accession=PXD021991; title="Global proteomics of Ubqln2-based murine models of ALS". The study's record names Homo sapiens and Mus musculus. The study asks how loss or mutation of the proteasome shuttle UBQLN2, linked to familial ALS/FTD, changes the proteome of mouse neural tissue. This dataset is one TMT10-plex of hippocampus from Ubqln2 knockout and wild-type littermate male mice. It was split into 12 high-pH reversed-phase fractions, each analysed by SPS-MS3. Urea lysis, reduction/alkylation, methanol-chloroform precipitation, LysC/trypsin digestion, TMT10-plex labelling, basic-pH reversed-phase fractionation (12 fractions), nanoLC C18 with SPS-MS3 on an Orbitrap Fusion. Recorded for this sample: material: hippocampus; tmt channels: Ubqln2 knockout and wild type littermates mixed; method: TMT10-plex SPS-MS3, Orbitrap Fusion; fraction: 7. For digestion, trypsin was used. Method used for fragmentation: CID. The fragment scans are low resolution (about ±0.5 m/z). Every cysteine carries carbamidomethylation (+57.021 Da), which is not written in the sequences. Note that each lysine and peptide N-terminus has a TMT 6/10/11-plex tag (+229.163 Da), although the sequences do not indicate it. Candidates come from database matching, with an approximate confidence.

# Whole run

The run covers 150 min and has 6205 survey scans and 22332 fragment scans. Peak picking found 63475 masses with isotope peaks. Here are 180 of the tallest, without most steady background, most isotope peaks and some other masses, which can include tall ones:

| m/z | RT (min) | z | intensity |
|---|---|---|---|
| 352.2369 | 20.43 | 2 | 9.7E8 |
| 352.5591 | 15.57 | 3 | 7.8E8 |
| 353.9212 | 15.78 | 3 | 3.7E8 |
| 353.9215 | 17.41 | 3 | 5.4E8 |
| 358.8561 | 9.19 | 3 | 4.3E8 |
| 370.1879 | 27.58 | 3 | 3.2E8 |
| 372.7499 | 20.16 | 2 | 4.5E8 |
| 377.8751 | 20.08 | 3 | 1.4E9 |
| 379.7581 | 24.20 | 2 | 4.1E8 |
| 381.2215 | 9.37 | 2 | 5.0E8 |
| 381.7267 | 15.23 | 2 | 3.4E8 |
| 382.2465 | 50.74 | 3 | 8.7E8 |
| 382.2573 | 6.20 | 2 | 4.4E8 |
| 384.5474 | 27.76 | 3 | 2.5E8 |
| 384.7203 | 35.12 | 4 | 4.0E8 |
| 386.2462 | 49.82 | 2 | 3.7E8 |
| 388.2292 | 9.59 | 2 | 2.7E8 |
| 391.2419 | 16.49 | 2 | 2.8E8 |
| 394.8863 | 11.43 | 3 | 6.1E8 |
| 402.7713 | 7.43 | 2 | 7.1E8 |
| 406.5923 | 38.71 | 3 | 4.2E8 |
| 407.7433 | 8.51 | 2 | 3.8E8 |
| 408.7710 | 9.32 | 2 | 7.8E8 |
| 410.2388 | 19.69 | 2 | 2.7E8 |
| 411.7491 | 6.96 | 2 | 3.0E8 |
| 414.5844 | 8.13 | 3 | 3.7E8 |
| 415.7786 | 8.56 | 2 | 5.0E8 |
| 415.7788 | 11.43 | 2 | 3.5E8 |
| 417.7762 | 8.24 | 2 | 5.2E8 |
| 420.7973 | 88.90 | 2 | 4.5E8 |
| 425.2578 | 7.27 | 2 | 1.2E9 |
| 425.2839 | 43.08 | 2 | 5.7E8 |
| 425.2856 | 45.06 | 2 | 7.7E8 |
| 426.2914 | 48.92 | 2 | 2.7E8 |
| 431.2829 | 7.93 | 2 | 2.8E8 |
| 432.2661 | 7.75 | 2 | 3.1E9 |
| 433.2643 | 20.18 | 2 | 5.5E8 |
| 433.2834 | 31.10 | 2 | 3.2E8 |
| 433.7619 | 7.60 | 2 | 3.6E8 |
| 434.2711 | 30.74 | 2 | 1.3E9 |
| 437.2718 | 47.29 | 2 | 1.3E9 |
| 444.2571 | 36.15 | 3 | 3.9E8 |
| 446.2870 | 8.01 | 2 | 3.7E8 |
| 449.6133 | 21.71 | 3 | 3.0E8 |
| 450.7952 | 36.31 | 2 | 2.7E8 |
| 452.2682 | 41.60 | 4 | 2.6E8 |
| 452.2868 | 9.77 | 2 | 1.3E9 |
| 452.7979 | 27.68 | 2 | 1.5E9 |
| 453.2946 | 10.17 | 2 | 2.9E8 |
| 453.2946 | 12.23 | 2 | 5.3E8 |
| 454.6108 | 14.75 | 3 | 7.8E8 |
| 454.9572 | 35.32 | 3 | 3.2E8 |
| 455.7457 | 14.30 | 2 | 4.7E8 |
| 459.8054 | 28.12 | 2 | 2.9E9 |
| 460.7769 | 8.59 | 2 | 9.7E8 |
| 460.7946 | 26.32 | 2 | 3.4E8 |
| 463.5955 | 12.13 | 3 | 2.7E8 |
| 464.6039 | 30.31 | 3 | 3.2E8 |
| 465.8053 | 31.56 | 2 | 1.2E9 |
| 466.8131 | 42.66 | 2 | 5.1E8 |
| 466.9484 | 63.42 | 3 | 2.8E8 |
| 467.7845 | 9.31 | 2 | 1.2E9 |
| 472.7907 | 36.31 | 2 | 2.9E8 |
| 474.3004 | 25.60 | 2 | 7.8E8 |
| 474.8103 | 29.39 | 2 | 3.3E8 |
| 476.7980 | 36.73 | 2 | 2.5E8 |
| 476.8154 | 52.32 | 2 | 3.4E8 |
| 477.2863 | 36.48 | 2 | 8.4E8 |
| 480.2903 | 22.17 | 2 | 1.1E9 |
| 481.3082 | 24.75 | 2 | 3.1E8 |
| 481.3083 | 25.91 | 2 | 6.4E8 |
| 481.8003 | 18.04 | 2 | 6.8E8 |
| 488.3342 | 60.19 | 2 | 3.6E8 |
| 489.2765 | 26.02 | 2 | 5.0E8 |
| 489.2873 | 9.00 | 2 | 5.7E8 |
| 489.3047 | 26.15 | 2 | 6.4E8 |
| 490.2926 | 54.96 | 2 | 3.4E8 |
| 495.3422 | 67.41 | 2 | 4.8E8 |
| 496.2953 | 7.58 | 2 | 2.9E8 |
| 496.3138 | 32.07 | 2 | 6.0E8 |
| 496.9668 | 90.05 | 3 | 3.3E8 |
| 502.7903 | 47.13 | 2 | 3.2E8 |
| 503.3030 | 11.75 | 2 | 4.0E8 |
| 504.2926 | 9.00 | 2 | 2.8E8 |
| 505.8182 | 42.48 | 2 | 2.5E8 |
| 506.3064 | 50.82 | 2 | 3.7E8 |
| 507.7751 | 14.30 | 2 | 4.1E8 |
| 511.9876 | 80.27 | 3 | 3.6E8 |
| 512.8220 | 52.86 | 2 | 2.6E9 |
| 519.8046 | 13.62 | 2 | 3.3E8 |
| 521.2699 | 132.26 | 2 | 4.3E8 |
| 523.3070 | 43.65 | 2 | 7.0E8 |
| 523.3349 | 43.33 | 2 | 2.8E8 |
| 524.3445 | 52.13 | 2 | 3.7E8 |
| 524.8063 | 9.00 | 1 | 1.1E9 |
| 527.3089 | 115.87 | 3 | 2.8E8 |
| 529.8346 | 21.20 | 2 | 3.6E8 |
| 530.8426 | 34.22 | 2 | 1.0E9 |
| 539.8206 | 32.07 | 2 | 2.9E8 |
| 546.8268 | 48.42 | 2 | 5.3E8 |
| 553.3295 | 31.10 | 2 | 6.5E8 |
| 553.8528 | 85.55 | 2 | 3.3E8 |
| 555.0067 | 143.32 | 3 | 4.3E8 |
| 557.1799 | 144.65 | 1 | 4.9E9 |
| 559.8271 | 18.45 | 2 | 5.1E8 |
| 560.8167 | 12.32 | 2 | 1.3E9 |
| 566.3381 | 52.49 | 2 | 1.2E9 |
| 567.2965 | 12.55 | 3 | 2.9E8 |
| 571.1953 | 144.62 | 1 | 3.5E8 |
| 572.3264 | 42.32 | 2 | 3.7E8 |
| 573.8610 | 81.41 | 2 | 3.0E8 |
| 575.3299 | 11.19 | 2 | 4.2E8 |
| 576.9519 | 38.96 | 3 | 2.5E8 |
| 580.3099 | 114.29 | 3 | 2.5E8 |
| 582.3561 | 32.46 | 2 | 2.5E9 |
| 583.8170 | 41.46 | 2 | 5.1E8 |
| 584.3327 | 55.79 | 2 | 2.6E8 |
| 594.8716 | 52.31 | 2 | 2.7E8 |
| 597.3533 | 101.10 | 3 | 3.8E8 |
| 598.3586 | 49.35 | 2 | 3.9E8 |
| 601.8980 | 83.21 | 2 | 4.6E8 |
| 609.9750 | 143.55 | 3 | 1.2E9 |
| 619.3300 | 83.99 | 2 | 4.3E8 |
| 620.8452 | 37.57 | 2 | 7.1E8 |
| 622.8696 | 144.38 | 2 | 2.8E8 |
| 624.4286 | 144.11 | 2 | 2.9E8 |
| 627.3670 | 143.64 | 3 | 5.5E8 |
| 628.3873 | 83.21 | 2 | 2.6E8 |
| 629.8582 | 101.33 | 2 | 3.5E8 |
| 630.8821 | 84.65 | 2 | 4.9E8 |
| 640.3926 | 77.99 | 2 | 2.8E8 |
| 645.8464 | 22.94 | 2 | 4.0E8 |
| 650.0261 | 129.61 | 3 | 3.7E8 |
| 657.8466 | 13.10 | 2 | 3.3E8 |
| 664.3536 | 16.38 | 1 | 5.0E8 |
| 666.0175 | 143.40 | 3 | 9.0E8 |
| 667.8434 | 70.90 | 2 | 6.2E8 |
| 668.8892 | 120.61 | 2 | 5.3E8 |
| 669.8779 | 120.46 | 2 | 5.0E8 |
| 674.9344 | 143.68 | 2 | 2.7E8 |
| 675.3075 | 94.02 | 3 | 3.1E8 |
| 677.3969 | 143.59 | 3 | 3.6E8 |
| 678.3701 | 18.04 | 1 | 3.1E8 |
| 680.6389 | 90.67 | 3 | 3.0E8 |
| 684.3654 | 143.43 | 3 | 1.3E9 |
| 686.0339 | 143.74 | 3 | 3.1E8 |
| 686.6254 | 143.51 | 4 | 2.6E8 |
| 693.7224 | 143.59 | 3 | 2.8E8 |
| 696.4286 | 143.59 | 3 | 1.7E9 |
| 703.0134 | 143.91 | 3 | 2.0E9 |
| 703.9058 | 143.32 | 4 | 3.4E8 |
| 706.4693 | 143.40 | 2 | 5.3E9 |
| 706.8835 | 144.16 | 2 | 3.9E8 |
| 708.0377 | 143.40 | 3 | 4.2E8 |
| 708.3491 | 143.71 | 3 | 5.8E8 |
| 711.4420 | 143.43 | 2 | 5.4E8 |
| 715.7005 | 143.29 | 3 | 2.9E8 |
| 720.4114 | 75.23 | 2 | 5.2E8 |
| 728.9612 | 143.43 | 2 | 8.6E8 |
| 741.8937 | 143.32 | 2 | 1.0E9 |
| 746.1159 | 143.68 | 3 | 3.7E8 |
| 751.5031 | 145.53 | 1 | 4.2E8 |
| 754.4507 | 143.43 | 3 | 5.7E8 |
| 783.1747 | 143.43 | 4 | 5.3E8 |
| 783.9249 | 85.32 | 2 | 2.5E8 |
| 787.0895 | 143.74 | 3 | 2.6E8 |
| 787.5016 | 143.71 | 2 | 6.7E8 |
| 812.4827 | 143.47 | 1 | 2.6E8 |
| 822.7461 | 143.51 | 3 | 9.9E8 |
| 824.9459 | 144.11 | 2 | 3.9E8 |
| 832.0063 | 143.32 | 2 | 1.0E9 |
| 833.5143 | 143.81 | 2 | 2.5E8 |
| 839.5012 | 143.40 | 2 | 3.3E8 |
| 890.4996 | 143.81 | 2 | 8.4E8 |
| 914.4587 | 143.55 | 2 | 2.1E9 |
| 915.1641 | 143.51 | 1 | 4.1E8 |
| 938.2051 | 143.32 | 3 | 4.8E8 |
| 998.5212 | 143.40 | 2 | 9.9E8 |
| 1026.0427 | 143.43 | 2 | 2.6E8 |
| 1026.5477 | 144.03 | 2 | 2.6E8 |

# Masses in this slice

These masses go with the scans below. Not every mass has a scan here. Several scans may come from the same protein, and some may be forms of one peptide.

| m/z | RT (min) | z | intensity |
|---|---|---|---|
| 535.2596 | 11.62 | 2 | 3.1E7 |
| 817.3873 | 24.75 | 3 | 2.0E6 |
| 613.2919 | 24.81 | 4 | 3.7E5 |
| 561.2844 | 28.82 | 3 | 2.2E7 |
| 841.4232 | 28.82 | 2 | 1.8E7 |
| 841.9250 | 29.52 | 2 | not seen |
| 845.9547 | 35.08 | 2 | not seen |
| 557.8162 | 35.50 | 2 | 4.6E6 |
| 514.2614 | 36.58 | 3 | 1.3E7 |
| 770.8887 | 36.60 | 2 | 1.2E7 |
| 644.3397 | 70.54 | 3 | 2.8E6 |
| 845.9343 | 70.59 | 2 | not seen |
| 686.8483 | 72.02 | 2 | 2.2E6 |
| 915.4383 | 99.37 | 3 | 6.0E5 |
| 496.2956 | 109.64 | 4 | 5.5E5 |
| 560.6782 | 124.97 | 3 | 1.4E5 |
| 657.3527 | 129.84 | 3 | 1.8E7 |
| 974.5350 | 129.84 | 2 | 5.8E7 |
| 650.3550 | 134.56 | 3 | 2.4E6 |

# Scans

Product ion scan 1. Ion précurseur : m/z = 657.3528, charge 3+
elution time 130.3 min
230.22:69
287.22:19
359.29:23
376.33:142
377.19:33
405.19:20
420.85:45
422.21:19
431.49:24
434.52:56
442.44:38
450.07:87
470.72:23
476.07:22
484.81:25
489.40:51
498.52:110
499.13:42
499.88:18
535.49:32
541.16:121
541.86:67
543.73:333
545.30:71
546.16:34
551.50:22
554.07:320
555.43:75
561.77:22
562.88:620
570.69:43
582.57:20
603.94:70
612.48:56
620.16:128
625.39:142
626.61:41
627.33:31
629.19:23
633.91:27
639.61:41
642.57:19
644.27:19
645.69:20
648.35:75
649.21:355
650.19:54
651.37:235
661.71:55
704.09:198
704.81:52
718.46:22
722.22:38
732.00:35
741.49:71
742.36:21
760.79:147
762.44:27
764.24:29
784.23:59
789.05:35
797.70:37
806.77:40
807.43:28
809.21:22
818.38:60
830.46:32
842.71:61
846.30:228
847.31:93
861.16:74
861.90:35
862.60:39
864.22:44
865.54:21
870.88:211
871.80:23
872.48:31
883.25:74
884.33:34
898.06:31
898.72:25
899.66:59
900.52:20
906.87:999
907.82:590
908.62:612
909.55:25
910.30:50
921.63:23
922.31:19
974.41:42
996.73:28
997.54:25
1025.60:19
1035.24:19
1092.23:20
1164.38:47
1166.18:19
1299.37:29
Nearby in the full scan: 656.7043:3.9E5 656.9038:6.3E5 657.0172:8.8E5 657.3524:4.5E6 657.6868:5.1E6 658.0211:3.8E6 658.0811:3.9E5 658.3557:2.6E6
Top hit: GYLGPEQLPDCLK with a sodium ion in place of a proton (+21.982 Da); the site is not settled, 90%
Peak annotations:
mz,ion
376.33,y1
377.19,y1 iso1
450.07,b2
498.52,b7^2
562.88,b3
620.16,b4
627.33,y8^2
649.21,y3
650.19,y3 iso1
651.37,parent-18^3
704.09,y10^2
760.79,y11^2
764.24,y4
861.16,y5
974.41,y6

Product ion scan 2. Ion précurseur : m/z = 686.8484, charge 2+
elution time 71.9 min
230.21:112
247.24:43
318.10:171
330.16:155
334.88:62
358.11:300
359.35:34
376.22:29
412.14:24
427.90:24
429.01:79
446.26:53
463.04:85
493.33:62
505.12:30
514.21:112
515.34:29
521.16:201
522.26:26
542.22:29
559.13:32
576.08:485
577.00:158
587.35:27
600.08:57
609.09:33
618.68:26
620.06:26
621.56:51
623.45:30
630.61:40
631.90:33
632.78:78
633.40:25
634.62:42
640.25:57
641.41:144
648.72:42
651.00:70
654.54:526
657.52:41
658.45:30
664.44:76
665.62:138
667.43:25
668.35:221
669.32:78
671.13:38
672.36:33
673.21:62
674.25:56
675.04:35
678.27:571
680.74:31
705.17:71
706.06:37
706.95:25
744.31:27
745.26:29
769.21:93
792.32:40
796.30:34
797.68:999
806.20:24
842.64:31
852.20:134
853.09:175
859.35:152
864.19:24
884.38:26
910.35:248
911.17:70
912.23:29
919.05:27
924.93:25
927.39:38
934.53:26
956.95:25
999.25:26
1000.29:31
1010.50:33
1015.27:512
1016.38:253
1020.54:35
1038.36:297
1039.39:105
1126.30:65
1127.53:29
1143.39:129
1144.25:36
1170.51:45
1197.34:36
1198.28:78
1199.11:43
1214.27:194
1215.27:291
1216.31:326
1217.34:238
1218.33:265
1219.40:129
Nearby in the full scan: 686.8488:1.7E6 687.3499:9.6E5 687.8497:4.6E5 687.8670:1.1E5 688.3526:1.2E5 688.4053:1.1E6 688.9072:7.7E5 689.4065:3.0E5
Top hit: QYFELQCR, 99%
Peak annotations:
mz,ion
318.10,y2-17
330.16,a1
334.88,y2
358.11,b1
463.04,y3
521.16,b2
522.26,b2 iso1
559.13,y4-17
576.08,y4
577.00,y4 iso1
640.25,a3
668.35,b3
669.32,b3 iso1
705.17,y5
706.06,y5 iso1
769.21,a4
852.20,y6
910.35,b5
911.17,b5 iso1
1015.27,y7
1016.38,y7 iso1
1038.36,b6
1039.39,b6 iso1

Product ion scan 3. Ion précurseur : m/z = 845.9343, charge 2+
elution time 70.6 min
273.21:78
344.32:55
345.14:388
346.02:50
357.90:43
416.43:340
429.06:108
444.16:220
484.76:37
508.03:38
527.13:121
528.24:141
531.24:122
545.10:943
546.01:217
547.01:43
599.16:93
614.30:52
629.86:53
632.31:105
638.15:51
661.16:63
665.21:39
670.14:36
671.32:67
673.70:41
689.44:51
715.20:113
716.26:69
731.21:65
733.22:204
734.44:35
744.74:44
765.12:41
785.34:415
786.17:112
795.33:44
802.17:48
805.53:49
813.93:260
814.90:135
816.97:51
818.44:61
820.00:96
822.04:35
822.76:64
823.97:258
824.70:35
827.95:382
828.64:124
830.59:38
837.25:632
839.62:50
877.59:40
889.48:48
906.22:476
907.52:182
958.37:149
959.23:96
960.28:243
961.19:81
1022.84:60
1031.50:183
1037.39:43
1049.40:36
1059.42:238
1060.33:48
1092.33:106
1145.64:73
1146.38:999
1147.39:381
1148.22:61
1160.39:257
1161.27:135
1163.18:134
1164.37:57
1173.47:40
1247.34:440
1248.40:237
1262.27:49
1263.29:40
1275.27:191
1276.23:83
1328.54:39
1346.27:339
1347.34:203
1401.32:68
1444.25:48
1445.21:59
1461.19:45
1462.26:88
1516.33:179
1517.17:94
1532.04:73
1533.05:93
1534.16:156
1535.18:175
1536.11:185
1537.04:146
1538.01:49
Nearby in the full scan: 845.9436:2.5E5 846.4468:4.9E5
Top hit: AGAVAADSPGFVEDR, 99%
Peak annotations:
mz,ion
429.06,b3
528.24,b4
599.16,b5
665.21,y5
785.34,b7
786.17,b7 iso1
837.25,parent-18^2
889.48,y8-17
906.22,y8
1092.33,y10
1173.47,b11

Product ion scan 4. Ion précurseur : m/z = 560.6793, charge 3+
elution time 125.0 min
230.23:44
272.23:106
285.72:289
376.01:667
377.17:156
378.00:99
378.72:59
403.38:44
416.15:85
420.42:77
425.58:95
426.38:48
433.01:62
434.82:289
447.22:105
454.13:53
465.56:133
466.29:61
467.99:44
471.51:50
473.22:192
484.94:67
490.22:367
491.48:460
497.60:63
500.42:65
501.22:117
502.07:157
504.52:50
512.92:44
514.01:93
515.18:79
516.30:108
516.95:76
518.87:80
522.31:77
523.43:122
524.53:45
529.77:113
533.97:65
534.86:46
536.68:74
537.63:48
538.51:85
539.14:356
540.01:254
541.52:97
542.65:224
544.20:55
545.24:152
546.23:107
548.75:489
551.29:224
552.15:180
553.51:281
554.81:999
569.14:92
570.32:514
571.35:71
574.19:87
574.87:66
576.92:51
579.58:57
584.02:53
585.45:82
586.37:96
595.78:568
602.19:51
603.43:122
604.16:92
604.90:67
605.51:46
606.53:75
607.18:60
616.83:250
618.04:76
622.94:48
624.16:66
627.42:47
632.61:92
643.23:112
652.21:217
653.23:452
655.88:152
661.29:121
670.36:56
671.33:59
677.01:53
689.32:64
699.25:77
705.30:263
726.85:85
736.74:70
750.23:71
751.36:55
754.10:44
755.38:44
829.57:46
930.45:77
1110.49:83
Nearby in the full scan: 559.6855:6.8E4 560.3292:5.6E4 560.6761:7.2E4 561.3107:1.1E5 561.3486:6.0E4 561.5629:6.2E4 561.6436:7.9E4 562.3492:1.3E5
Top hit: FHQLLLEPPK, 95%
Peak annotations:
mz,ion
285.72,y3^2
376.01,y1
434.82,b5^2
473.22,y2
491.48,b6^2
554.81,parent-18^3
570.32,y3
571.35,y3 iso1
584.02,y8^2
595.78,b8-18^2 or b8-17^2
604.16,b8^2
652.21,y9^2
653.23,b9^2
699.25,y4
755.38,b4
1110.49,b7

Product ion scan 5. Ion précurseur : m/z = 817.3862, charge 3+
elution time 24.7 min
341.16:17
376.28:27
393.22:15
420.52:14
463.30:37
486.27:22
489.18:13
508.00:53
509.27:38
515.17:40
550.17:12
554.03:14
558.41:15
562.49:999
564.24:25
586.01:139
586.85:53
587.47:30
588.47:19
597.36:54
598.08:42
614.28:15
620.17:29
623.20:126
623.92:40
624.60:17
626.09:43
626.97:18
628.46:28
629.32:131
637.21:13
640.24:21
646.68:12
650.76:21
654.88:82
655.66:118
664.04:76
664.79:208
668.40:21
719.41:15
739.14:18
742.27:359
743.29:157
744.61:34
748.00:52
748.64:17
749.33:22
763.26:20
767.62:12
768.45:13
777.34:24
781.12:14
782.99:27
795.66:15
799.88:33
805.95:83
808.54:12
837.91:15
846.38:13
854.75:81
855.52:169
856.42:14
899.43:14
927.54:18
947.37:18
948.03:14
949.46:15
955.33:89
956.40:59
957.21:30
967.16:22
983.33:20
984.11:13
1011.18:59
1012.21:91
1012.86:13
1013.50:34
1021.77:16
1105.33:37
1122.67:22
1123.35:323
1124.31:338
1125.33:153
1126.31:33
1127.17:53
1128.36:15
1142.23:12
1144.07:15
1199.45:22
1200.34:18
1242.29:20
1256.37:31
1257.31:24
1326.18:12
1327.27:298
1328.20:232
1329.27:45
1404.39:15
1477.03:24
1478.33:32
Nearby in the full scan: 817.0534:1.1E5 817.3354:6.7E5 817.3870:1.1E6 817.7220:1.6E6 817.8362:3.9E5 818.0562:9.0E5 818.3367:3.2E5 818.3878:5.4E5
Top hit: QQAGQPSSEGGAPAGDCCSK, 99%
Peak annotations:
mz,ion
376.28,y1
463.30,y2
486.27,b2
562.49,y8^2
623.20,y3
626.09,y10^2
654.88,y11^2
655.66,b12-18^2 or b12-17^2
664.79,b12^2
742.27,b5
743.29,b5 iso1
805.95,y14^2
854.75,y15^2
955.33,y6
956.40,y6 iso1
1013.50,b8
1105.33,y8-18
1123.35,y8
1124.31,b9-18
1125.33,b9-18 iso1
1199.45,b10
1200.34,b10 iso1
1256.37,b11
1257.31,b11 iso1

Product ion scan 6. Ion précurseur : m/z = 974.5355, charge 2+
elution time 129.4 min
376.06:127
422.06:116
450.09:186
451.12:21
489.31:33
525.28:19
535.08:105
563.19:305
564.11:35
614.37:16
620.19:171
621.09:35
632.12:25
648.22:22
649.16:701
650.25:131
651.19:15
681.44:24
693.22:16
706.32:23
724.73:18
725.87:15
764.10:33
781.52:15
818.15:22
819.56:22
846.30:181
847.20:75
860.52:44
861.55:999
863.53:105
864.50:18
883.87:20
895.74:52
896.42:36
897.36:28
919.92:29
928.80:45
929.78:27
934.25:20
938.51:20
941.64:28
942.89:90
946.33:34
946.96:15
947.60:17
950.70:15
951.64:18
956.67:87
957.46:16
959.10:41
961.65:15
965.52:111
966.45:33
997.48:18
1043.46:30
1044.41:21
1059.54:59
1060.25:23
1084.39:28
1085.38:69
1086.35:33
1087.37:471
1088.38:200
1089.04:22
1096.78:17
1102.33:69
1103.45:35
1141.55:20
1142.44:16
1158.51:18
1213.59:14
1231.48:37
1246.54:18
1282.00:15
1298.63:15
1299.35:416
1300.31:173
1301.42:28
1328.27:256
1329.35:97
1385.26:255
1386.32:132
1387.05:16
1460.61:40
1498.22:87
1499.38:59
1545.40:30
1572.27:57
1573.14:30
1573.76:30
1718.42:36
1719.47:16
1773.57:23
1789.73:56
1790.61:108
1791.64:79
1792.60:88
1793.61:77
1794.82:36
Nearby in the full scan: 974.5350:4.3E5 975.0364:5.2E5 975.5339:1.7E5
Against scan 1, the neutral mass is about 21.98 Da lighter. Shared peaks include scan 1's b2, b3, b4, y1, y3 and y4.
Top hit: GYLGPEQLPDCLK, 99%
Peak annotations:
mz,ion
376.06,y1
422.06,a2
450.09,b2
451.12,b2 iso1
489.31,y2
535.08,a3
563.19,b3
564.11,b3 iso1
620.19,b4
621.09,b4 iso1
632.12,y3-17
649.16,y3
650.25,y3 iso1
764.10,y4
846.30,b6
847.20,b6 iso1
946.33,a7
965.52,parent-18^2
1084.39,y7-18
1085.38,y7-17
1086.35,y7-17 iso1
1087.37,b8
1088.38,b8 iso1
1102.33,y7
1103.45,y7 iso1
1231.48,y8
1299.35,b10
1300.31,b10 iso1

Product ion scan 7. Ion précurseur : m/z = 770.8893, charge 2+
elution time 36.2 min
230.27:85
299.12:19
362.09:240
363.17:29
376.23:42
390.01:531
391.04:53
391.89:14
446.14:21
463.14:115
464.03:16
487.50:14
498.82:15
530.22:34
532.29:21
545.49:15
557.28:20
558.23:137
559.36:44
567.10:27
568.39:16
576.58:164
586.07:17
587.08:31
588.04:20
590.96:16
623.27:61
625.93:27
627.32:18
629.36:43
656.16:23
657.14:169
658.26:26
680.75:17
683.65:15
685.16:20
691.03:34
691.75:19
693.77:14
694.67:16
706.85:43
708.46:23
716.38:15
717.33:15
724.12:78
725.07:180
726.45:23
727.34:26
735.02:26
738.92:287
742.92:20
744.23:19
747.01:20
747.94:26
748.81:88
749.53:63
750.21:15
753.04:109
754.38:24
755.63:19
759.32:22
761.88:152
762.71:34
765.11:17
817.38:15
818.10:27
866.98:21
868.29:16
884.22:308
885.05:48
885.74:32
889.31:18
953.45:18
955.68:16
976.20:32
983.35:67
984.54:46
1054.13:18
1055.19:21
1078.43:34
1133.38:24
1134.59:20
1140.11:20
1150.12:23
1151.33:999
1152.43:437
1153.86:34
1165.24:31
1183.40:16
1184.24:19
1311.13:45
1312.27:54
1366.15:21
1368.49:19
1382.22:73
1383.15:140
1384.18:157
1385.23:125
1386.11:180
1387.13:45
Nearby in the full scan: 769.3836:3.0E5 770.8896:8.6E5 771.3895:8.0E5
Top hit: CPAVCTCSK, 99%
Peak annotations:
mz,ion
362.09,a1
376.23,y1
390.01,b1
391.04,b1 iso1
446.14,y2-17
463.14,y2
464.03,y2 iso1
530.22,a3
558.23,b3
559.36,b3 iso1
576.58,y8^2
623.27,y3
657.14,b4
658.26,b4 iso1
724.12,y4
761.88,parent-18^2
884.22,y5
885.05,y5 iso1
983.35,y6
984.54,y6 iso1
1078.43,b7
1133.38,y8-18
1151.33,y8
1152.43,y8 iso1
1165.24,b8

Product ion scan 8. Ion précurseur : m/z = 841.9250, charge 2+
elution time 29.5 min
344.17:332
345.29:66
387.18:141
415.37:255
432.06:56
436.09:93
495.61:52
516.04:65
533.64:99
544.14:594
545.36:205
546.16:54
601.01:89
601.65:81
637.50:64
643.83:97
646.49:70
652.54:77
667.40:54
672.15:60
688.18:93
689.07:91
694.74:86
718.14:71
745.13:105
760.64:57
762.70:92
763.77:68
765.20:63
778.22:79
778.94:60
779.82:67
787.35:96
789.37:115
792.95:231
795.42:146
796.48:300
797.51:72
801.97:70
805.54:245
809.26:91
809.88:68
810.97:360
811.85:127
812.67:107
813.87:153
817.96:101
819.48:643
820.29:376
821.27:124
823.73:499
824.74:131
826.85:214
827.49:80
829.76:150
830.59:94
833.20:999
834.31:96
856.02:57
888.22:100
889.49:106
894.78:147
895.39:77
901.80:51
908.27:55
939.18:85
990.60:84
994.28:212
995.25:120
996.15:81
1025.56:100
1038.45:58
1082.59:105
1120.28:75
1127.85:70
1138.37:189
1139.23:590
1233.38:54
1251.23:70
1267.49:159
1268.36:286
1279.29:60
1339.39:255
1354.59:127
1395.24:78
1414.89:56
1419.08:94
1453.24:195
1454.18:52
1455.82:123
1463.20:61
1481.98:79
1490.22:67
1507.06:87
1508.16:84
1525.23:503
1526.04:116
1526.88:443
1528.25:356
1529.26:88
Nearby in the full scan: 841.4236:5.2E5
Top hit: NAEGSTVTCTGSIR picked at isotope +1, 99%
Peak annotations:
mz,ion
344.17,b1
387.18,a2
415.37,b2
432.06,y4
544.14,b3
601.01,b4
688.18,b5
789.37,b6
833.20,parent-17^2
888.22,b7
994.28,y9
995.25,y9 iso1
1120.28,y11-18
1138.37,y11
1233.38,b10-17
1267.49,y12

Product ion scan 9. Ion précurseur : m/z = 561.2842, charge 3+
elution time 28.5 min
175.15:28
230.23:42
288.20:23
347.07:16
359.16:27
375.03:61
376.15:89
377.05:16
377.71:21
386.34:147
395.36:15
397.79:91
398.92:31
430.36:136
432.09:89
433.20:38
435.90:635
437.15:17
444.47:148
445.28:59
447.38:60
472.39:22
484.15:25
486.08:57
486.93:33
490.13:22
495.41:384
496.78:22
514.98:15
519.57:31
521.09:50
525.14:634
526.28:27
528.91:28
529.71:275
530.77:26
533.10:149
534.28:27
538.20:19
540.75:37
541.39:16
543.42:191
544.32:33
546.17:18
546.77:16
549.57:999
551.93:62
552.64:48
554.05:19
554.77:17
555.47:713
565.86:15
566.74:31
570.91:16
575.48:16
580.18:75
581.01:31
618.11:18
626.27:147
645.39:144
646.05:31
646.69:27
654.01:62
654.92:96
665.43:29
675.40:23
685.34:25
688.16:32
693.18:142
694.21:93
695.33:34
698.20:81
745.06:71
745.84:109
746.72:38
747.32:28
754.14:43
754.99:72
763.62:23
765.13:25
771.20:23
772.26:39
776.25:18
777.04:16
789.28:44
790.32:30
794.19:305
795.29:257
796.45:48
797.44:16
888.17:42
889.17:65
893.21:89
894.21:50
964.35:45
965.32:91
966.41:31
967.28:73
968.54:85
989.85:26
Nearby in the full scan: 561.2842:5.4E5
Top hit: NAEGSTVTCTGSIR, 99%
Peak annotations:
mz,ion
375.03,y3
397.79,y7^2
432.09,y4
435.90,b7-18^2
444.47,b7^2
495.41,b8^2
533.10,y5
534.28,y5 iso1
555.47,parent-18^3
645.39,b11-18^2
688.16,b5
693.18,y6
698.20,b12^2
771.20,b6-18
789.28,b6
794.19,y7
893.21,y8
894.21,y8 iso1

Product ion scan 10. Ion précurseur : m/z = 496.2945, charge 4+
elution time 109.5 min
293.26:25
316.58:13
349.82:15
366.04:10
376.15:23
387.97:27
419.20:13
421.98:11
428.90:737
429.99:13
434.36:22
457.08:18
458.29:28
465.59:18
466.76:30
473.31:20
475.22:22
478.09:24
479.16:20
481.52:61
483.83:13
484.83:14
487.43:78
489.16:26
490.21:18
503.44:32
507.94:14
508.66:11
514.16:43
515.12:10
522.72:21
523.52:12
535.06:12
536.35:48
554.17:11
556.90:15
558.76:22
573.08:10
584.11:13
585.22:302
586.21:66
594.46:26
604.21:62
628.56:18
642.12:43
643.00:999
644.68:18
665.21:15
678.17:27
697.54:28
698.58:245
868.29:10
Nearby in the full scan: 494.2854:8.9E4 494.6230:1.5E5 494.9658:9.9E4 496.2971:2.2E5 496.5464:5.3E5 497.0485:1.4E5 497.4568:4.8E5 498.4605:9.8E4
Top hit: none found

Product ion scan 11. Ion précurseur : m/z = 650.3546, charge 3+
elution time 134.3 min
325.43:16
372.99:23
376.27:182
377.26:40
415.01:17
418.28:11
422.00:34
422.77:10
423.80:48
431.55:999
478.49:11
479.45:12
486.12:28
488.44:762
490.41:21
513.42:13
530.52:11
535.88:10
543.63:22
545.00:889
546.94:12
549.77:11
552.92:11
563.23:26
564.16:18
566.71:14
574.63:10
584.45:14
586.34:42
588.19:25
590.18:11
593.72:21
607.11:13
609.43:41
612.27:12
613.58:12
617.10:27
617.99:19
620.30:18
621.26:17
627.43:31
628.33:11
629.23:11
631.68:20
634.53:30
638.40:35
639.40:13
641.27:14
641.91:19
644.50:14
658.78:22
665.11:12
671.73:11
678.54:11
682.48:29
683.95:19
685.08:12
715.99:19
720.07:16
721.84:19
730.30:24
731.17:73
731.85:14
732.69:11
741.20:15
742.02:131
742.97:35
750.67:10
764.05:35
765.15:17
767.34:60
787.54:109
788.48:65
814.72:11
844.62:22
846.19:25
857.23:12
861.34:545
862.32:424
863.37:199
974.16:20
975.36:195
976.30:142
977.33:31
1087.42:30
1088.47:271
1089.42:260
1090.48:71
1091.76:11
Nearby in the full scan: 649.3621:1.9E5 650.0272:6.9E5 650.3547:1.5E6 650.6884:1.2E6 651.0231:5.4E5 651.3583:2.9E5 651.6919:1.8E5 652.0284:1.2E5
Against scan 1, the neutral mass is about 20.99 Da lighter. Shared peaks include scan 1's b3, y1 and y5. Moved by the same mass, divided by the ion's charge: that scan's b7^2 to 488.44.
Top hit: GYLGPEQ[Deamidated]LPDCLK, 98%
Peak annotations:
mz,ion
376.27,y1
377.26,y1 iso1
423.80,b6^2
431.55,y5^2
488.44,b7^2
545.00,b8^2
563.23,b3
742.02,y11-17^2
787.54,b12^2
861.34,y5
975.36,b7
976.30,b7 iso1
1088.47,b8

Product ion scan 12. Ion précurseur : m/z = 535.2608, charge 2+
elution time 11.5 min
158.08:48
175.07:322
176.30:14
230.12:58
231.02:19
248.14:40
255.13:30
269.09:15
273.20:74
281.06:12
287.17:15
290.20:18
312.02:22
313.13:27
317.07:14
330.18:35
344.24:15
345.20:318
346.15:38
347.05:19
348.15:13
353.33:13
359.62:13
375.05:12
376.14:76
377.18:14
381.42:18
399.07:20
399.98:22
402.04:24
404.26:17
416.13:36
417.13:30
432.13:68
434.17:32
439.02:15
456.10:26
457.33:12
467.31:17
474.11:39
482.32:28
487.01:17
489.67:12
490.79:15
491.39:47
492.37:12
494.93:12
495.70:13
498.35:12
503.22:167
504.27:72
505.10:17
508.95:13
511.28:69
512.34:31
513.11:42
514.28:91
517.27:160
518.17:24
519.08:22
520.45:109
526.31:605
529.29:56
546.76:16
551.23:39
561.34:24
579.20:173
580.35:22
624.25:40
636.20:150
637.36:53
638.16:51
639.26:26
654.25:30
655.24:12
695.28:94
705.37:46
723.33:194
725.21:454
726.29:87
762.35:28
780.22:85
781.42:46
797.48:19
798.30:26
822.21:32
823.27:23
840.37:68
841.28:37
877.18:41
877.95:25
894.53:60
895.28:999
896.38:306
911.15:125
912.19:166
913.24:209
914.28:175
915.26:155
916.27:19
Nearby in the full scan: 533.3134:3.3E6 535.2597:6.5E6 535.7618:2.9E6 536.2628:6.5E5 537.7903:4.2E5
Top hit: DSFGSGDR, 99%
Peak annotations:
mz,ion
158.08,y1-17
175.07,y1
345.20,b1
416.13,y4-18
432.13,b2
434.17,y4
474.11,y5-17
526.31,parent-18^2
551.23,a3
579.20,b3
580.35,b3 iso1
636.20,b4
637.36,b4 iso1
695.28,a5
723.33,b5
725.21,y7
726.29,y7 iso1
762.35,b6-18
780.22,b6
781.42,b6 iso1
895.28,b7
896.38,b7 iso1

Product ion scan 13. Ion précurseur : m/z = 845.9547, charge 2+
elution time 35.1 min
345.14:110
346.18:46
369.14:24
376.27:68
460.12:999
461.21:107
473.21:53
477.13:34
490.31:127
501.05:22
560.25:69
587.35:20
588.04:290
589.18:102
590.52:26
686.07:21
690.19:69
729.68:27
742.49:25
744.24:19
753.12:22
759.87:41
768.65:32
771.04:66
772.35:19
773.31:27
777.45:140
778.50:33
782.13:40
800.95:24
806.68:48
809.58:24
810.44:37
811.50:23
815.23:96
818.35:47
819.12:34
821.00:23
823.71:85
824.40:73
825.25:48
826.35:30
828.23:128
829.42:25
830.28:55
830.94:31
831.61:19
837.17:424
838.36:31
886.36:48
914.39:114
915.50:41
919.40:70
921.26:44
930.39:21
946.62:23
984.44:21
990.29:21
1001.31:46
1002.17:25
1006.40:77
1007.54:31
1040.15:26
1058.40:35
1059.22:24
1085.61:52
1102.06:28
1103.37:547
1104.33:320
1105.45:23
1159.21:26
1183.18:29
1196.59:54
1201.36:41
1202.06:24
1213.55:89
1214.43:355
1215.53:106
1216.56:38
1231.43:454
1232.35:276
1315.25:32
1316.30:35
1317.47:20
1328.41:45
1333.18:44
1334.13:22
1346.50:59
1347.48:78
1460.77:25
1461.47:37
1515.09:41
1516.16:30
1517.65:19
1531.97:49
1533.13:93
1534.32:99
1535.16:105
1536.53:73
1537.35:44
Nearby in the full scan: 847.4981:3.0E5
Top hit: DDQPSAASTVNK, 99%
Peak annotations:
mz,ion
345.14,b1
376.27,y1
460.12,b2
461.21,b2 iso1
473.21,y2-17
490.31,y2
560.25,a3
588.04,b3
690.19,y4
744.24,a5
772.35,b5
777.45,y5
778.50,y5 iso1
815.23,a6
830.28,y6-18
837.17,parent-18^2
914.39,b7
915.50,b7 iso1
919.40,y7
984.44,b8-17
1001.31,b8
1002.17,b8 iso1
1006.40,y8
1007.54,y8 iso1
1103.37,y9
1104.33,y9 iso1
1201.36,b10
1213.55,y10-18
1214.43,y10-17
1215.53,y10-17 iso1
1231.43,y10
1232.35,y10 iso1
1346.50,y11

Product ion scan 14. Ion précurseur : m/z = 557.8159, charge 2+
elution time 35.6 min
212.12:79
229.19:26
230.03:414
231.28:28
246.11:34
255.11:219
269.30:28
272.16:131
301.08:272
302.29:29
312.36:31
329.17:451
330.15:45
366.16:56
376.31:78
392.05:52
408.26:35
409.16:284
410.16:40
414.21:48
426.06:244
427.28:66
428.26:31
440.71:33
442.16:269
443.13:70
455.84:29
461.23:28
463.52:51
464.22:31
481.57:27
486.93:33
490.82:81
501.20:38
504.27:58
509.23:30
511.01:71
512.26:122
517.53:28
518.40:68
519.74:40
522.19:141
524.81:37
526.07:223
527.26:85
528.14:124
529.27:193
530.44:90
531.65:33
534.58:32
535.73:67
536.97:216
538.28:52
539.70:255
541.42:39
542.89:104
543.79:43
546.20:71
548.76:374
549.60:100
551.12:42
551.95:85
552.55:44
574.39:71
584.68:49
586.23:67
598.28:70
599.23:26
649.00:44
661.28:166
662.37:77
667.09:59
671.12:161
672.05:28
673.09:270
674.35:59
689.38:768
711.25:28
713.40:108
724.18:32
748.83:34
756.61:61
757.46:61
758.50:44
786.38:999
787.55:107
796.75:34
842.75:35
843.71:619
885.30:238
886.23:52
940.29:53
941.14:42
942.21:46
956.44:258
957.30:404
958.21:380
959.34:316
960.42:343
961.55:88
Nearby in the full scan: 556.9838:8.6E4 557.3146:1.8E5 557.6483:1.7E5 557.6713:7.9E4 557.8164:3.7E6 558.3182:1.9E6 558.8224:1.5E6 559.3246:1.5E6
Top hit: VISCPGPR, 85% or VLSCPGPR, 15%
Peak annotations (first sequence):
mz,ion
255.11,y2-17
272.16,y2
301.08,a1
329.17,y3 or b1
409.16,y4-17
410.16,y4-17 iso1
414.21,a2
426.06,y4
442.16,b2
443.13,b2 iso1
501.20,a3
529.27,b3
530.44,b3 iso1
548.76,parent-18^2
586.23,y5
689.38,b4
786.38,y7
787.55,y7 iso1

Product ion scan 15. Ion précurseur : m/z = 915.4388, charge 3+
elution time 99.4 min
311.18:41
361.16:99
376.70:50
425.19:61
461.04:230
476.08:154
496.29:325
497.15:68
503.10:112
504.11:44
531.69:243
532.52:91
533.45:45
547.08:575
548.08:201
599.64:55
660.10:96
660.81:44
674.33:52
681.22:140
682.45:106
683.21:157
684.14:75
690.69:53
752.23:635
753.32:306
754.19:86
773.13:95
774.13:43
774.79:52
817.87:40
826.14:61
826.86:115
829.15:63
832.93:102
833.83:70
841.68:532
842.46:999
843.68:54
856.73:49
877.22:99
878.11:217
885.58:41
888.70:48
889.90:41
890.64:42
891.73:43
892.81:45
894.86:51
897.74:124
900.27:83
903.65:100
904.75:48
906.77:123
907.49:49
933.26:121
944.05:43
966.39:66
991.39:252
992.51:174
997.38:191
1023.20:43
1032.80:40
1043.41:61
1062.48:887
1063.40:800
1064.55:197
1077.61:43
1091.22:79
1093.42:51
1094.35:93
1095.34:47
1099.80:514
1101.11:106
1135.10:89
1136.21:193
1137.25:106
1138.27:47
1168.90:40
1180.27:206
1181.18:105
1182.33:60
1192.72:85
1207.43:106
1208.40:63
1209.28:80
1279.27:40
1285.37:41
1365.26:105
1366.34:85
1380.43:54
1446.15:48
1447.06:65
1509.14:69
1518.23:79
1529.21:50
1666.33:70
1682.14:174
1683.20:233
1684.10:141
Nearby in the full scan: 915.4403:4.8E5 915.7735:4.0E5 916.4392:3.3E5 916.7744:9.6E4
Top hit: EGPPAAPAAAPGYGQSCCLIADGER, 99%
Peak annotations:
mz,ion
361.16,y3
476.08,y4
496.29,b9^2
531.69,b10^2
547.08,y5
548.08,y5 iso1
660.10,y6
681.22,b5
683.21,y12^2
752.23,b6
753.32,b6 iso1
773.13,y7
774.13,y7 iso1
826.86,b16^2
832.93,y15-18^2
841.68,y15^2
877.22,y16^2
906.77,b17^2
933.26,y8
991.39,b9
992.51,b9 iso1
997.38,y19^2
1062.48,b10
1093.42,y9
1099.80,b20^2
1135.10,b21^2
1180.27,y10
1181.18,y10 iso1
1192.72,b22^2
1285.37,b24^2

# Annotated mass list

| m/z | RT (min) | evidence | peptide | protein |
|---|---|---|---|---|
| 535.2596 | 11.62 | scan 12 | DSFGSGDR | Plppr4 |
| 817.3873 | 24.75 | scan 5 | QQAGQPSSEGGAPAGDCCSK | Ppp1r3g |
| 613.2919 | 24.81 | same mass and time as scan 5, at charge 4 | QQAGQPSSEGGAPAGDCCSK | Ppp1r3g |
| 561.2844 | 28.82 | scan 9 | NAEGSTVTCTGSIR | Plppr4 |
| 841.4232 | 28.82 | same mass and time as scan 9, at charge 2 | NAEGSTVTCTGSIR | Plppr4 |
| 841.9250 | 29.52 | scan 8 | NAEGSTVTCTGSIR picked at isotope +1 | Plppr4 |
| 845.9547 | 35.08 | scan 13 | DDQPSAASTVNK | Ripor1 |
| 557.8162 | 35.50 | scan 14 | VISCPGPR | Ppp1r3g |
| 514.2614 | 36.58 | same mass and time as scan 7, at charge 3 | CPAVCTCSK | Lgi1 |
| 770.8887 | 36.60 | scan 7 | CPAVCTCSK | Lgi1 |
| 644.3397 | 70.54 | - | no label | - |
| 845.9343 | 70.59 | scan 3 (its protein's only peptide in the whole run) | AGAVAADSPGFVEDR | Timmdc1 (rests on one peptide) |
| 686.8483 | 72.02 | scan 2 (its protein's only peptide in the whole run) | QYFELQCR | Taok2 (or a close relative) (rests on one peptide) |
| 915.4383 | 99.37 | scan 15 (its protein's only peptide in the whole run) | EGPPAAPAAAPGYGQSCCLIADGER | Sap30l (rests on one peptide) |
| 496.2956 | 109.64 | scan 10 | no label | - |
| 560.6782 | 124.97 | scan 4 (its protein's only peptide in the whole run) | FHQLLLEPPK | Ppp6r1 (rests on one peptide) |
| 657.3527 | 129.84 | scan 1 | GYLGPEQLPDCLK + a sodium ion in place of a proton (+21.982 Da) (site open) | Mdh2 |
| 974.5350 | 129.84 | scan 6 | GYLGPEQLPDCLK | Mdh2 |
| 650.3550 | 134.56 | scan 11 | GYLGPEQ[Deamidated]LPDCLK | Mdh2 |

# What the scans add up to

- Scans 5 and 14: 2 peptides of Protein phosphatase 1 regulatory subunit 3G (Ppp1r3g, Q9CW07). These scans cover residues 98-117 and 229-236 of its 347 residues.
- Scans 8, 9 and 12: 2 peptides of Phospholipid phosphatase-related protein type 4 (Plppr4, Q7TME0). These scans cover residues 597-610 and 681-688 of its 766 residues.